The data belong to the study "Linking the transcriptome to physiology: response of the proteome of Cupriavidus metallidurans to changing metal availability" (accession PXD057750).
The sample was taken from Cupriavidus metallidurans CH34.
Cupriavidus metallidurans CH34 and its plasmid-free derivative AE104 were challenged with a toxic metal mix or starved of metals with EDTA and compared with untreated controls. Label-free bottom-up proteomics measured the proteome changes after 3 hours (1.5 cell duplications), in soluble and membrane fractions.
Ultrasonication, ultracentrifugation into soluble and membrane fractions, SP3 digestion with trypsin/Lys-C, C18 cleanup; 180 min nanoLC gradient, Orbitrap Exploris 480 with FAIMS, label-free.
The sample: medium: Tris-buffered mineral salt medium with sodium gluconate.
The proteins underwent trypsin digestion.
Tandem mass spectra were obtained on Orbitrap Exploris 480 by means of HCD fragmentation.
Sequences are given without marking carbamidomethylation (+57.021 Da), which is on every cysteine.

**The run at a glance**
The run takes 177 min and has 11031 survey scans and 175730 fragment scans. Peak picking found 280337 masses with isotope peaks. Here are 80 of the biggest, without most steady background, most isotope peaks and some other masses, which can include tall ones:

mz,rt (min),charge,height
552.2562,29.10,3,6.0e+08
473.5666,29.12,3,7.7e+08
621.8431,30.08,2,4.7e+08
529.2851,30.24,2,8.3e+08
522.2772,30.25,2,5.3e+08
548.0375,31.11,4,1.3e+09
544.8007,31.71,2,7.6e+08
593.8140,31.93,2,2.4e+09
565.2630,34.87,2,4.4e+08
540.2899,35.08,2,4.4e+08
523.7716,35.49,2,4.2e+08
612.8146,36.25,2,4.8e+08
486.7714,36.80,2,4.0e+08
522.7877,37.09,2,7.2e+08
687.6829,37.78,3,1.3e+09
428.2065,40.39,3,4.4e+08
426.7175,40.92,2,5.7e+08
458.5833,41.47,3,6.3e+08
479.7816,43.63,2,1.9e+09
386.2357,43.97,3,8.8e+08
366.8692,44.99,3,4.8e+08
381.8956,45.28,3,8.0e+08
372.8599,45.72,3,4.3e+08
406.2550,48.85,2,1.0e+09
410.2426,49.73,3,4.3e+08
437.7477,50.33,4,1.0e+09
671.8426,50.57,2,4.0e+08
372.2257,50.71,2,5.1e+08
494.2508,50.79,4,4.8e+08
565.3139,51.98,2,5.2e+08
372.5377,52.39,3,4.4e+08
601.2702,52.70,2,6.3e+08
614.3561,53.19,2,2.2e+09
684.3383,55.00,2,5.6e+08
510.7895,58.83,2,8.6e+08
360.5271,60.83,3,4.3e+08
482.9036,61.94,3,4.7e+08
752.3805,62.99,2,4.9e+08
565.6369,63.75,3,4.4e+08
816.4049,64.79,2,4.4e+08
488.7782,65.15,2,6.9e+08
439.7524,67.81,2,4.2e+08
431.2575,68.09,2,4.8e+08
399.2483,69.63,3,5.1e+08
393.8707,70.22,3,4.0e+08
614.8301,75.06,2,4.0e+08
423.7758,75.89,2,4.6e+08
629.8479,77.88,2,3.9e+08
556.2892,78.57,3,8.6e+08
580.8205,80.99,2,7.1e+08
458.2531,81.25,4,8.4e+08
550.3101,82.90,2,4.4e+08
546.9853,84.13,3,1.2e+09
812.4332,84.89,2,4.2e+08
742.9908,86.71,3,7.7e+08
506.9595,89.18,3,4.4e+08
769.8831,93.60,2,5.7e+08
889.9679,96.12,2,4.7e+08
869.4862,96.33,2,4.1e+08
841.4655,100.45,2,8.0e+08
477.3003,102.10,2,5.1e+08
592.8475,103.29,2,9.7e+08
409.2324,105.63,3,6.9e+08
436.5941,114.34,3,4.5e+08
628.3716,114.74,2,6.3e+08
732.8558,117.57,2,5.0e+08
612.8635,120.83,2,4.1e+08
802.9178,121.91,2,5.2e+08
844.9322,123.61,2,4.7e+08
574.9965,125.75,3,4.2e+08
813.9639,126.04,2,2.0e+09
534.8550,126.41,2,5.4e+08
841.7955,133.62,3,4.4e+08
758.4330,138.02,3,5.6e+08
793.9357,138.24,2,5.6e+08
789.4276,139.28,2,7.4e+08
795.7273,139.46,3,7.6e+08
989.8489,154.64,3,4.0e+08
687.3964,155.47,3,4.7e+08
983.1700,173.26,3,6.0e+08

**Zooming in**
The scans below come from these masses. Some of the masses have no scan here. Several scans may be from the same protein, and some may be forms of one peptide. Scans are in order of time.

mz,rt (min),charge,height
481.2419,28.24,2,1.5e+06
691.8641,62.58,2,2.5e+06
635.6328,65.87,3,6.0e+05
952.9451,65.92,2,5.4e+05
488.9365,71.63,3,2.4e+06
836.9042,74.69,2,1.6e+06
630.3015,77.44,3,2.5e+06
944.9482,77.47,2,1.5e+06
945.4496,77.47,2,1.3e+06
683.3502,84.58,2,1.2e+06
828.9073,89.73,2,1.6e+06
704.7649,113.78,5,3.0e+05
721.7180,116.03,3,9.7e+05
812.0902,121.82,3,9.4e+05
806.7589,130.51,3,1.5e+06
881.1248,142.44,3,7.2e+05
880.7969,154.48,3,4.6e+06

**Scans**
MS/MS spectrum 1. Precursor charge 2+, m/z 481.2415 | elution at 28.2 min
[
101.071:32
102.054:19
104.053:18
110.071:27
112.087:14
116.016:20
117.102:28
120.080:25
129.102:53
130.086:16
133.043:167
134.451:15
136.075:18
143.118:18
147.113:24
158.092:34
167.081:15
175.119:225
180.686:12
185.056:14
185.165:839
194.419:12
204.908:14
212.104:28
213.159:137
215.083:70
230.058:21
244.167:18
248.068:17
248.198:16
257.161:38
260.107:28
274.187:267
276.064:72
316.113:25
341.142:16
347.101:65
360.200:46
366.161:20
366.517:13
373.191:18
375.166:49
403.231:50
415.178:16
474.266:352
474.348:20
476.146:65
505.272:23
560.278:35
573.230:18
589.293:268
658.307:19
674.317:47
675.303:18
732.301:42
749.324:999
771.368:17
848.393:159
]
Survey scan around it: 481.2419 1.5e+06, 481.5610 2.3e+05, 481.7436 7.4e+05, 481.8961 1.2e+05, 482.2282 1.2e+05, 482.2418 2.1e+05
Proposed peptide: LVCDAEVR (99%)
Protein: FAD dependent oxidoreductase (Rmet_5086, Q1LD31)
Annotated peaks:
102.054 → Imm-E
112.087 → Imm-R-NH3
133.043 → Imm-C(cam)
158.092 → y1-NH3+
175.119 → y1+
185.165 → a2+
213.159 → b2+
248.068 → internal CD-CO
257.161 → y2-NH3+
260.107 → internal VC
274.187 → y2+
276.064 → internal CD
316.113 → internal DAE
347.101 → internal CDA
366.161 → y6-H2O++
373.191 → b3+
375.166 → y6++
403.231 → y3+
415.178 → internal DAEV
474.266 → y4+
476.146 → internal CDAE
589.293 → y5+
732.301 → y6-NH3+
749.324 → y6+
848.393 → y7+

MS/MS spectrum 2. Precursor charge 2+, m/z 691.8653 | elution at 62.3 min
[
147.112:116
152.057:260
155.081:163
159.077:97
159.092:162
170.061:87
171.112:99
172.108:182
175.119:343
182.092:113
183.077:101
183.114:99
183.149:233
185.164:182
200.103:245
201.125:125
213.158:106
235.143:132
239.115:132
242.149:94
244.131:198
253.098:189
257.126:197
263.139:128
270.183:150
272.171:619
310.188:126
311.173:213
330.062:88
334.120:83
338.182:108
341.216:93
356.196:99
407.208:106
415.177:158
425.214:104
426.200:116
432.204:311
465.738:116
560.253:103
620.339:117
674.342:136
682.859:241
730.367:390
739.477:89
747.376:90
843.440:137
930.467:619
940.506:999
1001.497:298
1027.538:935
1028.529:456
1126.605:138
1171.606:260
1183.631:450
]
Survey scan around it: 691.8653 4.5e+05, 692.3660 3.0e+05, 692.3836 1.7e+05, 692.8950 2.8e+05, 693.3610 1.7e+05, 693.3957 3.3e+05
Proposed peptide: QAGVSPLGLQPCR (99%)
Protein: FAD dependent oxidoreductase (Rmet_5086, Q1LD31)
Annotated peaks:
171.112 → internal LG
172.108 → a2+
175.119 → y1+
182.092 → b2-H2O+
183.077 → b2-NH3+
200.103 → b2+
239.115 → b3-H2O+
242.149 → internal LQ
244.131 → internal GVS
257.126 → b3+
338.182 → b4-H2O+
356.196 → b4+
415.177 → y3-NH3+
425.214 → b5-H2O+
426.200 → b5-NH3+
432.204 → y3+
682.859 → precursor-H2O++
730.367 → y6+
940.506 → y8+
1027.538 → y9+
1126.605 → y10+
1183.631 → y11+

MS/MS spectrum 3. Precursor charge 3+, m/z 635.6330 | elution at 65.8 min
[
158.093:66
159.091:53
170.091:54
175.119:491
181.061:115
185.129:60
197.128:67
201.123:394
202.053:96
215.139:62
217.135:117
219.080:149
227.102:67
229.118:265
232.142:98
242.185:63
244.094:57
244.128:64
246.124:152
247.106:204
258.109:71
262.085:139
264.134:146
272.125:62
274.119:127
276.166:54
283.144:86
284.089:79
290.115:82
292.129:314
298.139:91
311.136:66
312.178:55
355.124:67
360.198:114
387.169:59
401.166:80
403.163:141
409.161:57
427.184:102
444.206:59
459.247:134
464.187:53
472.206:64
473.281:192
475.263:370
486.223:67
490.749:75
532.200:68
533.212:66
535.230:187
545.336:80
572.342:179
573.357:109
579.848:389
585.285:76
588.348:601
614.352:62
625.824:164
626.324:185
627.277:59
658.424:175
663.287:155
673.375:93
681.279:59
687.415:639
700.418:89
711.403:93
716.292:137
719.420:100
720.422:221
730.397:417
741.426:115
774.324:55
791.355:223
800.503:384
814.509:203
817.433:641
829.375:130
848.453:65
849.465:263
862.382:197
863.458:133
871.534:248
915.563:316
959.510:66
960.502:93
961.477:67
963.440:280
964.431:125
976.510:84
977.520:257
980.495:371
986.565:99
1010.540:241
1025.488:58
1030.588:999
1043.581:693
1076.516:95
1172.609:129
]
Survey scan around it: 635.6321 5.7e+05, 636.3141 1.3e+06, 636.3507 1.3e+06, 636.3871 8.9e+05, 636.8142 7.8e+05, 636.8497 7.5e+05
Proposed peptide: AM[+15.9949]APEAELLTAQQACER (90%)
Protein: FAD dependent oxidoreductase (Rmet_5086, Q1LD31)
Annotated peaks:
158.093 → y1-NH3+
175.119 → y1+
219.080 → b2+
290.115 → b3+
387.169 → b4+
464.187 → y3+
535.230 → y4+
663.287 → y5+
716.292 → b7+
774.324 → y6-NH3+
829.375 → b8+
862.382 → y7+
963.440 → y8+
1025.488 → b10-H2O+
1076.516 → y9+
Looks chimeric with: VEGDALVIGAATR, 2+, precursor 636.35. Ions: b2+ 229.118, y2+ 276.166, b4+ 401.166, b5+ 472.206, y5+ 475.263, b6+ 585.285, y6+ 588.348, y7+ 687.415, y8+ 800.503, y9+ 871.534, y10+ 986.565, y11+ 1043.581

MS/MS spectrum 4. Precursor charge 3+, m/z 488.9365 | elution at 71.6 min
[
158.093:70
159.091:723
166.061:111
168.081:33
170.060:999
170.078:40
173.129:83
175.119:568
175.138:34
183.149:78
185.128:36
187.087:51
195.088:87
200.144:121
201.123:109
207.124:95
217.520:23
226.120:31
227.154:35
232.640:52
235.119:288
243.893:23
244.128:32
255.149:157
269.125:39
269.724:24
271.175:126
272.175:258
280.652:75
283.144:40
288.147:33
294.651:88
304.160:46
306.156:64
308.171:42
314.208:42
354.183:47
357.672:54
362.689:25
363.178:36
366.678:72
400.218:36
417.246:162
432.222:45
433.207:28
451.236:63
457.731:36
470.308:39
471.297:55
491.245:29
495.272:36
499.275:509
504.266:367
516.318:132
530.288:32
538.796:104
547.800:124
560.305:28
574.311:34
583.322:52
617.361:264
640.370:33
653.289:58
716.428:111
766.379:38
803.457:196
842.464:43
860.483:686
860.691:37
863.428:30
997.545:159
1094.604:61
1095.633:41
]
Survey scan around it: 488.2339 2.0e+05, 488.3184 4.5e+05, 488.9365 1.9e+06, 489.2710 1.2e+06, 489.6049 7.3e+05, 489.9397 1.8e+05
Proposed peptide: WLAPHGSVTVLER (99%)
Protein: FAD dependent oxidoreductase (Rmet_5086, Q1LD31)
Annotated peaks:
158.093 → y1-NH3+
159.091 → Imm-W
173.129 → internal VT-CO
175.119 → y1+
185.128 → internal LA
195.088 → internal HG
201.123 → internal VT
207.124 → internal PH-CO
226.120 → internal GSV-H2O
235.119 → internal PH
244.128 → internal GSV
272.175 → a2+
304.160 → y2+
306.156 → internal APH
314.208 → internal TVL
363.178 → internal APHG
400.218 → y3-NH3+
417.246 → y3+
499.275 → y9++
516.318 → y4+
538.796 → y10-H2O++
547.800 → y10++
574.311 → y11-H2O++
583.322 → y11++
617.361 → y5+
716.428 → y6+
803.457 → y7+
842.464 → y8-H2O+
860.483 → y8+
997.545 → y9+
1094.604 → y10+

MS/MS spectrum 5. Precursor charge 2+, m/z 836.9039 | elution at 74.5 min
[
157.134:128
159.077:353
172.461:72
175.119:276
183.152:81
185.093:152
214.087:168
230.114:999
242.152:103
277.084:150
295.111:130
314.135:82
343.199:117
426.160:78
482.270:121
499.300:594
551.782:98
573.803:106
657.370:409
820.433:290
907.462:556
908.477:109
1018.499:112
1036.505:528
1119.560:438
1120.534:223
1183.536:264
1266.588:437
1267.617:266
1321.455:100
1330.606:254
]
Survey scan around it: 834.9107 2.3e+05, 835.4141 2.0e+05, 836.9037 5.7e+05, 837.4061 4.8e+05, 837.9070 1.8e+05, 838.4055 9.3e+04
Proposed peptide: SAALFM[+15.9949]ESYGTPQVR (99%)
Protein: FAD dependent oxidoreductase (Rmet_5086, Q1LD31)
Annotated peaks:
159.077 → b2+
175.119 → y1+
230.114 → b3+
277.084 → internal M[+15.9949]E
295.111 → internal FM[+15.9949]
343.199 → b4+
482.270 → y4-NH3+
499.300 → y4+
657.370 → y6+
820.433 → y7+
907.462 → y8+
1018.499 → y9-H2O+
1036.505 → y9+
1183.536 → y10+
1330.606 → y11+

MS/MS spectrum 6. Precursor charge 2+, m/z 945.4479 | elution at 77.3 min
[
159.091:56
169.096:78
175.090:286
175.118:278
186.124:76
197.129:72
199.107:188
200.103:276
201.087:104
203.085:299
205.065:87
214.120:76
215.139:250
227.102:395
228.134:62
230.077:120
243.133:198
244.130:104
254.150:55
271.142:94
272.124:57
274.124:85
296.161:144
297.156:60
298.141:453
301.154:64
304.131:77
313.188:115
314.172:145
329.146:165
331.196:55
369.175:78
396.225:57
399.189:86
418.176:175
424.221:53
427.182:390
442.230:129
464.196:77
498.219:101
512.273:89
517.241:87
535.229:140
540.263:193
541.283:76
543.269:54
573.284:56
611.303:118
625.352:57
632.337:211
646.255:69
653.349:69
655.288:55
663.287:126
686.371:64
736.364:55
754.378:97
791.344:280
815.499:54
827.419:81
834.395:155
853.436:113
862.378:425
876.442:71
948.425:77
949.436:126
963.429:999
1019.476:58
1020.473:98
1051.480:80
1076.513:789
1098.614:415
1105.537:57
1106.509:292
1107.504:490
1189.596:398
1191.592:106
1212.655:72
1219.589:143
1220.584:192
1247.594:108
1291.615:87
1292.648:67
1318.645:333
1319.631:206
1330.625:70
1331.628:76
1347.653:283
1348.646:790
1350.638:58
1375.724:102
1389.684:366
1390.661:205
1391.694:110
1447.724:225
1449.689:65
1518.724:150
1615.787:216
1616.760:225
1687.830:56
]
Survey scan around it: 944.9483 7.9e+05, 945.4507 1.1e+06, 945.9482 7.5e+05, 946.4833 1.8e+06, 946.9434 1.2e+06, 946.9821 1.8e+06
Proposed peptide: AMAPEAELLTAQQACER via the M+1 peak (99%)
Protein: FAD dependent oxidoreductase (Rmet_5086, Q1LD31)
Annotated peaks:
175.090 → a2+
175.118 → y1+
203.085 → b2+
274.124 → b3+
296.161 → internal AEL-H2O
298.141 → internal APE
314.172 → internal AEL
369.175 → internal APEA
427.182 → internal PEAE
464.196 → y3+
535.229 → y4+
540.263 → internal PEAEL
646.255 → y5-NH3+
653.349 → internal PEAELL
663.287 → y5+
791.344 → y6+
862.378 → y7+
963.429 → y8+
1076.513 → y9+
1189.596 → y10+
1318.645 → y11+
1389.684 → y12+
1518.724 → y13+
1615.787 → y14+

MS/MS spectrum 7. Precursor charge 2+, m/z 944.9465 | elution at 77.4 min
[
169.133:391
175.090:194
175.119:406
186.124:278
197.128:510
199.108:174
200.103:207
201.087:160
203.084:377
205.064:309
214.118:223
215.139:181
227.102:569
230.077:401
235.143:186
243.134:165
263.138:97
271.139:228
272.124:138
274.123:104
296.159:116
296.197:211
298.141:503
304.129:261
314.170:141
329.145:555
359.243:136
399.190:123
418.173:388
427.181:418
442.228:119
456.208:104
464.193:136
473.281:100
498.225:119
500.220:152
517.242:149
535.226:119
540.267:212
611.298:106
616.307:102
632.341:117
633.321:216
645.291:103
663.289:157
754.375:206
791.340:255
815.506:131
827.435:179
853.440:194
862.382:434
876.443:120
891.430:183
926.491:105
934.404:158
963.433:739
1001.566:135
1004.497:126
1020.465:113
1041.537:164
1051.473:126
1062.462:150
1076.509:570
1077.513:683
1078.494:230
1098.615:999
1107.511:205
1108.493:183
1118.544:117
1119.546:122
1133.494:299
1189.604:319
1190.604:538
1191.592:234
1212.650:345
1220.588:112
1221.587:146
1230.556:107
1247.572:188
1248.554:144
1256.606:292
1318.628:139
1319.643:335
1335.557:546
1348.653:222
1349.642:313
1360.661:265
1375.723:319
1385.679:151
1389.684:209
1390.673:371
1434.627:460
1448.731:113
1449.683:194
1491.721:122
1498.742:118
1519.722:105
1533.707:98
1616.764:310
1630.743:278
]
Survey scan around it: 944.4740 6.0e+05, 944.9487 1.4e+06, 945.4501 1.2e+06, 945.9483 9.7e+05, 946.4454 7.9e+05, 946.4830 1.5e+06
Compared with scan 3, this peptide measures about 16.00 Da lighter. Shared peaks include that scan's y1+, y3+, y4+, y5+, y7+, y8+ and y9+. Shifted by that mass: that scan's b2+ to 203.084, b3+ to 274.123.
Proposed peptide: AMAPEAELLTAQQACER (99%)
Protein: FAD dependent oxidoreductase (Rmet_5086, Q1LD31)
Annotated peaks:
175.090 → a2+
175.119 → y1+
203.084 → b2+
274.123 → b3+
464.193 → y3+
500.220 → b5+
535.226 → y4+
663.289 → y5+
791.340 → y6+
862.382 → y7+
963.433 → y8+
1076.509 → y9+
1077.513 → y9+ isotope
1189.604 → y10+
1318.628 → y11+
1389.684 → y12+
Looks chimeric with: EIAQVGAISANSDASIGER, 2+, precursor 944.47. Ions: b2+ 243.134, b3+ 314.170, b4+ 442.228, y6+ 632.341, b13+ 1256.606

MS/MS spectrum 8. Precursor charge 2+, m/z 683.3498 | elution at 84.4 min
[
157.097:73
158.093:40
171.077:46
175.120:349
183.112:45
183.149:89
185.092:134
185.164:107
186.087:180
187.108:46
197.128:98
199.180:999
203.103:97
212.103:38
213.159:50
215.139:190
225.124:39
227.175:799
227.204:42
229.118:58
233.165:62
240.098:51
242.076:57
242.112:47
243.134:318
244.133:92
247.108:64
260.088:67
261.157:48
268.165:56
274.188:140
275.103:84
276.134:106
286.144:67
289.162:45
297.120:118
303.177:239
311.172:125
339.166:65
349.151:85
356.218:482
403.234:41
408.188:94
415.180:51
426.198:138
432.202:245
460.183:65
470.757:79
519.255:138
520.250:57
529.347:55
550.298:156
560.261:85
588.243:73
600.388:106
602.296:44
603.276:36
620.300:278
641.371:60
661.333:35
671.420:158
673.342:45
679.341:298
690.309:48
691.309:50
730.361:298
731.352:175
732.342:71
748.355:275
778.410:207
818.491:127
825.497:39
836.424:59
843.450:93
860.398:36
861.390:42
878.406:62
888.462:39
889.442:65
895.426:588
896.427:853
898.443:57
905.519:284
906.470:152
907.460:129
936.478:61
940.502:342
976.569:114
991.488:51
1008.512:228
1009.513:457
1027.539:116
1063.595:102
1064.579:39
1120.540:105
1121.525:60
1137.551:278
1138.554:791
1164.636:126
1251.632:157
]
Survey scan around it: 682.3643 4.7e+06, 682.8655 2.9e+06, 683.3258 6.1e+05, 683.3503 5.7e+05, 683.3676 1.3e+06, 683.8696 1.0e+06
Relative to scan 2, the neutral mass is about 17.03 Da lighter. Recurring here: scan 2's y1+, y3+, y6+, y8+ and y9+. Moved by the same mass: that scan's b3+ to 240.098, b4+ to 339.166.
Proposed peptide: [-17.0265]-QAGVSPLGLQPCR (99%)
Protein: FAD dependent oxidoreductase (Rmet_5086, Q1LD31)
Annotated peaks:
158.093 → y1-NH3+
175.120 → y1+
212.103 → a3+
240.098 → b3+
311.172 → a4+
339.166 → b4+
408.188 → b5-H2O+
415.180 → y3-NH3+
426.198 → b5+
432.202 → y3+
470.757 → y8++
560.261 → y4+
673.342 → y5+
730.361 → y6+
843.450 → y7+
940.502 → y8+
1027.539 → y9+
Looks chimeric with: TTTSASFAAGLALR, 2+, precursor 683.87. Ions: b2+ 203.103, y5+ 529.347, y7+ 671.420, y8+ 818.491, y9+ 905.519, y11+ 1063.595, y12+ 1164.636

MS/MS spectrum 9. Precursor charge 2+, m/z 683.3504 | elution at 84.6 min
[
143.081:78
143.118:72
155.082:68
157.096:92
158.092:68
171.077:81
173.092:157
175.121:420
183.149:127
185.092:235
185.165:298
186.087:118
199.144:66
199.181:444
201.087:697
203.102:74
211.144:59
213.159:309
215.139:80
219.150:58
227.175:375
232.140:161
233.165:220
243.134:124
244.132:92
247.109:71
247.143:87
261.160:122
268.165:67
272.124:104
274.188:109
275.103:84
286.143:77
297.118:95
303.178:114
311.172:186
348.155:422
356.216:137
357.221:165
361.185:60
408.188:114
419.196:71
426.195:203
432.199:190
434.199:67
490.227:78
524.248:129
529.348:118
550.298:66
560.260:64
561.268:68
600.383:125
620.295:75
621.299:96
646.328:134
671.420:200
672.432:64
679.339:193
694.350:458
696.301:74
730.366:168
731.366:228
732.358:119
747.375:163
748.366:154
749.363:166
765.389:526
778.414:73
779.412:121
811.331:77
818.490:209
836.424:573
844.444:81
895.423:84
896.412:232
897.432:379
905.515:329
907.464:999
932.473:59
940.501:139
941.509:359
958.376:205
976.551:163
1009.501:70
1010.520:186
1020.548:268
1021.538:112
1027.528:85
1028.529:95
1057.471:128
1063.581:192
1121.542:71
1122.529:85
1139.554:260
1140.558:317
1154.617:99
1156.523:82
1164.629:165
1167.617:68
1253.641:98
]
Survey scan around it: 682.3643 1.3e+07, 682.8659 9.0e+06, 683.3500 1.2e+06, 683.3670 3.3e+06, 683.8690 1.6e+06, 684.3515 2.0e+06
The same precursor as scan 8 and at about the same time. Shared peaks include that scan's b5+, y1+, y3+, y4+, y6+, y8+ and y9+.
Proposed peptide: [-17.0265]-QAGVSPLGLQPCR (90%)
Protein: FAD dependent oxidoreductase (Rmet_5086, Q1LD31)
Annotated peaks:
155.082 → a2+
158.092 → y1-NH3+
175.121 → y1+
408.188 → b5-H2O+
426.195 → b5+
432.199 → y3+
560.260 → y4+
730.366 → y6+
940.501 → y8+
1010.520 → y9-NH3+
1027.528 → y9+
1028.529 → y9+ isotope
Looks chimeric with: TTTSASFAAGLALR, 2+, precursor 683.87. Ions: b2+ 203.102, y5+ 529.348, y6+ 600.383, y7+ 671.420, y8+ 818.490, y9+ 905.515, y10+ 976.551, y11+ 1063.581, y12+ 1164.629

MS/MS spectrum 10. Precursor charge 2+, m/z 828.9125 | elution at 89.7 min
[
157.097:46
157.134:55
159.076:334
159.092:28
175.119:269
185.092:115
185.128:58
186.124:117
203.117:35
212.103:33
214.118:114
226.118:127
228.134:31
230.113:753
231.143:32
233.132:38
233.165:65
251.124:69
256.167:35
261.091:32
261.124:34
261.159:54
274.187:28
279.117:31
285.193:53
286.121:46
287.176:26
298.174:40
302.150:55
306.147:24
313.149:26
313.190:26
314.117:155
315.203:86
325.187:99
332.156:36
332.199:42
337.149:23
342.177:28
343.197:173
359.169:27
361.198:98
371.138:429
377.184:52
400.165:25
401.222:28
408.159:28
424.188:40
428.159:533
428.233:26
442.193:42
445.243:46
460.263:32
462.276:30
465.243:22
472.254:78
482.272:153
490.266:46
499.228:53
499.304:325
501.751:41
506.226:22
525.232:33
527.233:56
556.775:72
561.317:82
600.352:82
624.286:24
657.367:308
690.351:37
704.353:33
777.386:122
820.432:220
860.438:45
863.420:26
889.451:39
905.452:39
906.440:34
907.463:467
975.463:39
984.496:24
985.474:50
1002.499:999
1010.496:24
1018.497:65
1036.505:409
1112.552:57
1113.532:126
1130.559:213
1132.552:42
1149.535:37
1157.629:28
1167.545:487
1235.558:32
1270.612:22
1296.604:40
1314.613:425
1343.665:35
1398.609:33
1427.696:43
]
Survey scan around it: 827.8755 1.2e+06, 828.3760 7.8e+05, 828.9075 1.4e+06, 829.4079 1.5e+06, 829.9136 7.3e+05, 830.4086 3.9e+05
Compared with scan 5, this peptide measures about 15.98 Da lighter. The peaks in common include that scan's b2+, b3+, b4+, y1+, y6+, y7+, y8+ and y9+. Shifted by that mass: scan 5's y10+ to 1167.545, y11+ to 1314.613.
Proposed peptide: SAALFMESYGTPQVR (90%)
Protein: FAD dependent oxidoreductase (Rmet_5086, Q1LD31)
Annotated peaks:
157.134 → internal AL-CO
159.076 → b2+
175.119 → y1+
185.128 → internal AL
212.103 → b3-H2O+
226.118 → internal PQ
228.134 → internal QV
230.113 → b3+
233.165 → internal LF-CO
256.167 → internal AAL
261.091 → internal ME
261.159 → internal LF
274.187 → y2+
279.117 → internal FM
315.203 → a4+
325.187 → b4-H2O+
332.199 → internal ALF
343.197 → b4+
408.159 → internal FME
472.254 → b5-H2O+
482.272 → y4-NH3+
490.266 → b5+
600.352 → y5+
657.367 → y6+
820.432 → y7+
889.451 → y8-H2O+
907.463 → y8+
1018.497 → y9-H2O+
1036.505 → y9+
1149.535 → y10-H2O+
1167.545 → y10+
1296.604 → y11-H2O+
1314.613 → y11+
1427.696 → y12+

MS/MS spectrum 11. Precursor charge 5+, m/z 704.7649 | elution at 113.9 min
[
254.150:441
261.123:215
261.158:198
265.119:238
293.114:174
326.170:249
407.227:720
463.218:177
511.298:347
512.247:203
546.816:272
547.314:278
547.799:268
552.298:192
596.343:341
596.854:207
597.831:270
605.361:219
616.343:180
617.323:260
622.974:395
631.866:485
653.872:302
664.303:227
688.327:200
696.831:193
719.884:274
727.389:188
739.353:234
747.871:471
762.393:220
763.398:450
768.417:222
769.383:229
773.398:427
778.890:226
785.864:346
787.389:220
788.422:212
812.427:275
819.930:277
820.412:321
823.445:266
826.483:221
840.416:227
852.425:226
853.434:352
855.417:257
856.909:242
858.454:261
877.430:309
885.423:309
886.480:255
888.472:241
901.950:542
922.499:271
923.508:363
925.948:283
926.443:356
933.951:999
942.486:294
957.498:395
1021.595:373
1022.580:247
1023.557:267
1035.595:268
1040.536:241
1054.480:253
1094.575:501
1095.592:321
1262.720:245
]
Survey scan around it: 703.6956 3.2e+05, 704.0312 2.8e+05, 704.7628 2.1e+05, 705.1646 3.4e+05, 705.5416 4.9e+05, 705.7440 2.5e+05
Proposed peptide: VPVLRPEMVIGAVYEPGAADM[+15.9949]DVHAIHQGYLR (90%)
Protein: FAD dependent oxidoreductase (Rmet_5086, Q1LD31)
Annotated peaks:
463.218 → internal AVYE
511.298 → b9++
547.799 → y9++
596.343 → b11++
622.974 → y17+++
631.866 → b12++
773.398 → y6+
785.864 → y13++
856.909 → y15++
885.423 → y16++
886.480 → y7+
901.950 → y17-CH4SO++
933.951 → y17++
1021.595 → b9+
1094.575 → y9+
1262.720 → b12+

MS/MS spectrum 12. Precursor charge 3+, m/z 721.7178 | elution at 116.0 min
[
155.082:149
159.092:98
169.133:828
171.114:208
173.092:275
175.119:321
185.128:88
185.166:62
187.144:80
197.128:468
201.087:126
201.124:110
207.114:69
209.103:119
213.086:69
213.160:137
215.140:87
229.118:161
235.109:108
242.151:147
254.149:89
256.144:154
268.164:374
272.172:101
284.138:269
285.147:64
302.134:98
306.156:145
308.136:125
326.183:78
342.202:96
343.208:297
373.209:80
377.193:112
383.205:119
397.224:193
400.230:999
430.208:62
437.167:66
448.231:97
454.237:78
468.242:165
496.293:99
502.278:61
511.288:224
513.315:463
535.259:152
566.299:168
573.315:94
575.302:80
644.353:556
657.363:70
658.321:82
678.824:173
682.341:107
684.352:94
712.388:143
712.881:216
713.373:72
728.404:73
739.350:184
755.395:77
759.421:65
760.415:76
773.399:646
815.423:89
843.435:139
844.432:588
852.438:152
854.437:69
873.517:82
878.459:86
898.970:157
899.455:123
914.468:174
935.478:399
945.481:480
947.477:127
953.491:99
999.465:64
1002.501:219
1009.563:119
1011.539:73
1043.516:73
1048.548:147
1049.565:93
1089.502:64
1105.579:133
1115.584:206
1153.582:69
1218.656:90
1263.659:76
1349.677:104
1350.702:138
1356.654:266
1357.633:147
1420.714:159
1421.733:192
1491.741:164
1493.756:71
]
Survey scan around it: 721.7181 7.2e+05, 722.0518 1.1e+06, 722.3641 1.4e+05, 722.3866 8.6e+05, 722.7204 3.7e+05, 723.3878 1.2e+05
Proposed peptide: GLPVPAHAASFGLTAEMLGPAR (99%)
Protein: FAD dependent oxidoreductase (Rmet_5086, Q1LD31)
Annotated peaks:
171.114 → b2+
175.119 → y1+
268.164 → b3+
302.134 → internal TAE
306.156 → internal PAH
326.183 → y3-NH3+
343.208 → y3+
377.193 → internal PAHA
383.205 → y4-NH3+
400.230 → y4+
448.231 → internal PAHAA
496.293 → y5-NH3+
502.278 → internal PVPAH
513.315 → y5+
535.259 → internal PAHAAS
573.315 → internal PVPAHA
644.353 → y6+
755.395 → y7-H2O+
773.399 → y7+
844.432 → y8+
898.970 → y18++
945.481 → y9+
1048.548 → b11+
1105.579 → b12+
1115.584 → y11+
1218.656 → b13+
1349.677 → y13+
1420.714 → y14+
1491.741 → y15+

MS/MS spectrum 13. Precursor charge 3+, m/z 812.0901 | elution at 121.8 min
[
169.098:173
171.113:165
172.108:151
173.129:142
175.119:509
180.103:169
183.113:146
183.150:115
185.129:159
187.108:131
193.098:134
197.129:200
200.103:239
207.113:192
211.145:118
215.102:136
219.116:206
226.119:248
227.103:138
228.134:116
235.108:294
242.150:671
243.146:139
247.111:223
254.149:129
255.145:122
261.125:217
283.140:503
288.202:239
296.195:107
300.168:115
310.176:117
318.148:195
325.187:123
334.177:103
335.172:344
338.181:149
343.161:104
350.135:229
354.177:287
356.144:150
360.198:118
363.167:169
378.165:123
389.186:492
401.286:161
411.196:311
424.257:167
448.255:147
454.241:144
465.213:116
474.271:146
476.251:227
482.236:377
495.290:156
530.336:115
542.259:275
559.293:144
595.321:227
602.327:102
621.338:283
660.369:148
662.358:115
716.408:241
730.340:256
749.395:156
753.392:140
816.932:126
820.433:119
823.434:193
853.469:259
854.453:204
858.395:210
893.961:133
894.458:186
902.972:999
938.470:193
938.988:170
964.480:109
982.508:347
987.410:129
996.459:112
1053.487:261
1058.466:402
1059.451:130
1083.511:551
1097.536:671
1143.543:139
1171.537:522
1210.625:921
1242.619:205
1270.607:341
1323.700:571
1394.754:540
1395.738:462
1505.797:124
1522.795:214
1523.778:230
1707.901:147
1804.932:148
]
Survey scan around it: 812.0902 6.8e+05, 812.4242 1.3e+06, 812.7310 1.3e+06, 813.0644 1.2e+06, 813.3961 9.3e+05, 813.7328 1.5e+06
Proposed peptide: GALM[+15.9949]VAAPGQQALLDEHWEILR (99%)
Protein: FAD dependent oxidoreductase (Rmet_5086, Q1LD31)
Annotated peaks:
175.119 → y1+
226.119 → internal APG
242.150 → b3+
283.140 → internal PGQ
288.202 → y2+
318.148 → internal M[+15.9949]VA
325.187 → b4-CH4SO+
354.177 → internal APGQ
360.198 → internal LM[+15.9949]V
389.186 → b4+
401.286 → y3+
411.196 → internal PGQQ
424.257 → b5-CH4SO+
482.236 → internal PGQQA
495.290 → b6-CH4SO+
530.336 → y4+
559.293 → b6+
595.321 → internal PGQQAL
662.358 → y10++
716.408 → y5+
753.392 → y12-NH3++
816.932 → y13-H2O++
853.469 → y6+
854.453 → y14++
893.961 → y15-H2O++
894.458 → b10-H2O+
902.972 → y15++
982.508 → y7+
1097.536 → y8+
1210.625 → y9+
1323.700 → y10+
1394.754 → y11+
1505.797 → y12-NH3+
1522.795 → y12+
1707.901 → y14+
1804.932 → y15+
Looks chimeric with: AYDVSFSLGDGLRPGCIADSNDDAQFGELR, 4+, precursor 812.12. Ions: b2+ 235.108, b3+ 350.135, y4+ 474.271, y5+ 621.338, y6+ 749.395, y7+ 820.433

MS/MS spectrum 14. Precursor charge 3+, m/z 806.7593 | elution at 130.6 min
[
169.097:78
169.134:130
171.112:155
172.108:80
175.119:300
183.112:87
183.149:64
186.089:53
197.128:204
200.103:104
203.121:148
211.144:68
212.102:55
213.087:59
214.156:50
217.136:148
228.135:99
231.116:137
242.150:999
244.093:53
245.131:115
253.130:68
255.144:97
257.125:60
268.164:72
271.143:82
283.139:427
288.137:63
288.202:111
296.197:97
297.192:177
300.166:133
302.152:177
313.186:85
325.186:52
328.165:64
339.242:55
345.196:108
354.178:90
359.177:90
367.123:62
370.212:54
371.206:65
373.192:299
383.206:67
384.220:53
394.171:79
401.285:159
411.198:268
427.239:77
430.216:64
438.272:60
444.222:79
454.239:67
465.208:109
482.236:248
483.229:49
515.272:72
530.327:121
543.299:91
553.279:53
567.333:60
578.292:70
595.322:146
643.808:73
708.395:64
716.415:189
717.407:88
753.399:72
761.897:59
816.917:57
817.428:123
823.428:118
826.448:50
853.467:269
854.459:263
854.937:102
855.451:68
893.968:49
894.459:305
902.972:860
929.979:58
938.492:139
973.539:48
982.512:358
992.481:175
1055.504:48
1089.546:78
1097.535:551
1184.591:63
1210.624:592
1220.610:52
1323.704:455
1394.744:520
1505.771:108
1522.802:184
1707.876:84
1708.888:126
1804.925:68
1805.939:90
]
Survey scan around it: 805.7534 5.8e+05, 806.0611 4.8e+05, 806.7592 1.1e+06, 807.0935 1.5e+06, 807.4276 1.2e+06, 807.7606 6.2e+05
Compared with scan 13, this peptide measures about 15.99 Da lighter. The peaks in common include that scan's y8+, y9+, y10+, y11+, y12+, y14+, y15+ and y15++. Shifted by that mass: that scan's b4+ to 373.192, b6+ to 543.299.
Proposed peptide: GALMVAAPGQQALLDEHWEILR (99%)
Protein: FAD dependent oxidoreductase (Rmet_5086, Q1LD31)
Annotated peaks:
169.097 → internal AP
171.112 → internal VA
172.108 → internal QA-CO
175.119 → y1+
186.089 → internal GQ
200.103 → internal QA
203.121 → internal MV-CO
214.156 → a3+
217.136 → internal LM-CO
231.116 → internal MV
242.150 → b3+
245.131 → internal LM
257.125 → internal QQ
283.139 → internal PGQ
288.202 → y2+
302.152 → internal MVA
313.186 → internal QAL
345.196 → a4+
354.178 → internal APGQ
373.192 → b4+
401.285 → y3+
411.198 → internal PGQQ
427.239 → y6++
482.236 → internal PGQQA
530.327 → y4+
543.299 → b6+
595.322 → internal PGQQAL
716.415 → y5+
753.399 → y12-NH3++
761.897 → y12++
816.917 → y13-H2O++
817.428 → y13-NH3++
853.467 → y6+
893.968 → y15-H2O++
894.459 → y15-NH3++
902.972 → y15++
929.979 → y16-NH3++
938.492 → y16++
982.512 → y7+
1097.535 → y8+
1210.624 → y9+
1323.704 → y10+
1394.744 → y11+
1505.771 → y12-NH3+
1522.802 → y12+
1707.876 → y14+
1708.888 → y14+ isotope
1804.925 → y15+
1805.939 → y15+ isotope

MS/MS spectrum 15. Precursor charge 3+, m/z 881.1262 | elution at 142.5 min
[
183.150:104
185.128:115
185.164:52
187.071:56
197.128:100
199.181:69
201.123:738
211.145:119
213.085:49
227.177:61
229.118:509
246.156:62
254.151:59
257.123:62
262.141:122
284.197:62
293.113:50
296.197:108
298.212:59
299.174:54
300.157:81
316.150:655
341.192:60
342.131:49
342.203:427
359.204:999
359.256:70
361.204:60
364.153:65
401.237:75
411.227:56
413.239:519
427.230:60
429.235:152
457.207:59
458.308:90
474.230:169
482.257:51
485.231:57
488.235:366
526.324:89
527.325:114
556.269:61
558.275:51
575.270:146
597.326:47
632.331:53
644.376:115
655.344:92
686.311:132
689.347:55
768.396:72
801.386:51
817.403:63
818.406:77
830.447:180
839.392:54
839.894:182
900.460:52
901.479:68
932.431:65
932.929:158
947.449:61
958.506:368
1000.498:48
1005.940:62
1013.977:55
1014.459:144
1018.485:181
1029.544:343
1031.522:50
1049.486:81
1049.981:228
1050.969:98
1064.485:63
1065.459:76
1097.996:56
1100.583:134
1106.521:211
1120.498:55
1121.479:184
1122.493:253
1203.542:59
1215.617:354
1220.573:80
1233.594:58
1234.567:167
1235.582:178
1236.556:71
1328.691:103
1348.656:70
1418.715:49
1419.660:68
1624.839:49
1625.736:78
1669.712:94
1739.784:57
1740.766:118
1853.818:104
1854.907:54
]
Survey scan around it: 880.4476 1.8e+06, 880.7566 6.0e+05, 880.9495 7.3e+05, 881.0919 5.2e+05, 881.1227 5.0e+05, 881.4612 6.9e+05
Proposed peptide: VEAGQAVYEAPVVLN[+0.9840]AAGAWADVIAR (90%)
Protein: FAD dependent oxidoreductase (Rmet_5086, Q1LD31)
Annotated peaks:
201.123 → a2+
229.118 → b2+
246.156 → y2+
257.123 → internal AGQ
284.197 → internal VIA
296.197 → internal PVV
300.157 → b3+
364.153 → internal YEA
458.308 → y4+
485.231 → b5+
556.269 → b6+
644.376 → y6+
655.344 → b7+
801.386 → b8-NH3+
818.406 → b8+
830.447 → y7+
901.479 → y8+
947.449 → b9+
958.506 → y9+
1018.485 → b10+
1029.544 → y10+
1100.583 → y11+
1215.617 → y12+
1328.691 → y13+

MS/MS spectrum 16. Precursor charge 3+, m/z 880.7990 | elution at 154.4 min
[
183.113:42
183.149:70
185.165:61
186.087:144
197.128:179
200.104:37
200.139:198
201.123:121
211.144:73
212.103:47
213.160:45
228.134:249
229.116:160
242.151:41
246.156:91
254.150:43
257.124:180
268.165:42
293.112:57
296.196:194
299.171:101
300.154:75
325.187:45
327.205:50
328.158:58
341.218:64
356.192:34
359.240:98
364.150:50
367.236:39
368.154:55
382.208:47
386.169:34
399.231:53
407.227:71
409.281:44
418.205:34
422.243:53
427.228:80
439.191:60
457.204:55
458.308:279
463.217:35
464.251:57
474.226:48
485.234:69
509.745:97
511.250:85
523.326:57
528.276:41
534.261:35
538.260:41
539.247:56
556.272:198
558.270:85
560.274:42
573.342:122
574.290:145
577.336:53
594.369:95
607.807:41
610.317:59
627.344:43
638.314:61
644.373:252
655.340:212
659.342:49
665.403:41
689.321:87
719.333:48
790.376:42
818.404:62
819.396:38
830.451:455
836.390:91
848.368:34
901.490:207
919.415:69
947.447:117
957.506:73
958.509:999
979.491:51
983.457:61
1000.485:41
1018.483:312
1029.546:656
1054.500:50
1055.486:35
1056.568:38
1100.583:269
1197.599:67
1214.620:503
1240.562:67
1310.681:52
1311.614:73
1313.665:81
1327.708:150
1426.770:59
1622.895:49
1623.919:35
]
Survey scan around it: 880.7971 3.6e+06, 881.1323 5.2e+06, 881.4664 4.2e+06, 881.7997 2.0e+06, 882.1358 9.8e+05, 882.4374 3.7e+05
Against scan 15, the neutral mass is about 0.98 Da lighter. The peaks in common include that scan's y2+, y4+, y6+, y7+, y8+, y9+, y10+ and y11+. Shifted by that mass: that scan's y13+ to 1327.708.
Proposed peptide: VEAGQAVYEAPVVLNAAGAWADVIAR (99%)
Protein: FAD dependent oxidoreductase (Rmet_5086, Q1LD31)
Annotated peaks:
185.165 → internal VL-CO
186.087 → internal GQ
197.128 → internal PV
200.104 → internal QA
200.139 → internal LN-CO
201.123 → a2+
213.160 → internal VL
228.134 → internal LN
229.116 → b2+
246.156 → y2+
257.124 → internal AGQ
268.165 → internal APV
293.112 → internal YE
296.196 → internal PVV
299.171 → internal QAV
300.154 → b3+
327.205 → internal VLN
328.158 → internal AGQA
356.192 → internal GQAV
359.240 → y3+
364.150 → internal YEA
367.236 → internal APVV
386.169 → internal EAGQ
409.281 → internal PVVL
458.308 → y4+
463.217 → internal AVYE
485.234 → b5+
523.326 → internal PVVLN
528.276 → a6+
538.260 → b6-H2O+
539.247 → b6-NH3+
556.272 → b6+
627.344 → y6-NH3+
638.314 → b7-NH3+
644.373 → y6+
655.340 → b7+
818.404 → b8+
830.451 → y7+
901.490 → y8+
947.447 → b9+
958.509 → y9+
1018.483 → b10+
1029.546 → y10+
1100.583 → y11+
1310.681 → y13-NH3+
1313.665 → b13+
1327.708 → y13+
1622.895 → y16+

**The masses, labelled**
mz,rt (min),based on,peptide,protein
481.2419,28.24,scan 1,LVCDAEVR,FAD dependent oxidoreductase (Q1LD31)
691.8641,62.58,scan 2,QAGVSPLGLQPCR,FAD dependent oxidoreductase (Q1LD31)
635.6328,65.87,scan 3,AM[+15.9949]APEAELLTAQQACER,FAD dependent oxidoreductase (Q1LD31)
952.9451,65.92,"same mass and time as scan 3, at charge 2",AM[+15.9949]APEAELLTAQQACER,FAD dependent oxidoreductase (Q1LD31)
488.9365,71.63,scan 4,WLAPHGSVTVLER,FAD dependent oxidoreductase (Q1LD31)
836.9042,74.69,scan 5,SAALFM[+15.9949]ESYGTPQVR,FAD dependent oxidoreductase (Q1LD31)
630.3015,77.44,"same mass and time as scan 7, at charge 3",AMAPEAELLTAQQACER,FAD dependent oxidoreductase (Q1LD31)
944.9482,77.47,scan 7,AMAPEAELLTAQQACER,FAD dependent oxidoreductase (Q1LD31)
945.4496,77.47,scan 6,AMAPEAELLTAQQACER via the M+1 peak,FAD dependent oxidoreductase (Q1LD31)
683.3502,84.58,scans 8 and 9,[-17.0265]-QAGVSPLGLQPCR,FAD dependent oxidoreductase (Q1LD31)
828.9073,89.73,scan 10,SAALFMESYGTPQVR,FAD dependent oxidoreductase (Q1LD31)
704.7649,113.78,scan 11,VPVLRPEMVIGAVYEPGAADM[+15.9949]DVHAIHQGYLR,FAD dependent oxidoreductase (Q1LD31)
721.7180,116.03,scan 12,GLPVPAHAASFGLTAEMLGPAR,FAD dependent oxidoreductase (Q1LD31)
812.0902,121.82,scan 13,GALM[+15.9949]VAAPGQQALLDEHWEILR,FAD dependent oxidoreductase (Q1LD31)
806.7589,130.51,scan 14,GALMVAAPGQQALLDEHWEILR,FAD dependent oxidoreductase (Q1LD31)
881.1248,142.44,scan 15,VEAGQAVYEAPVVLN[+0.9840]AAGAWADVIAR,FAD dependent oxidoreductase (Q1LD31)
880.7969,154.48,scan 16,VEAGQAVYEAPVVLNAAGAWADVIAR,FAD dependent oxidoreductase (Q1LD31)

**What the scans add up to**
- Scans 1, 2, 3, 4, 5, 6, 7, 8, 9, 10, 11, 12, 13, 14, 15 and 16: 9 peptides of FAD dependent oxidoreductase (Rmet_5086, Q1LD31). These scans cover residues 27-39, 51-65, 92-162, 171-178, 189-227 and 357-378 of its 385 residues.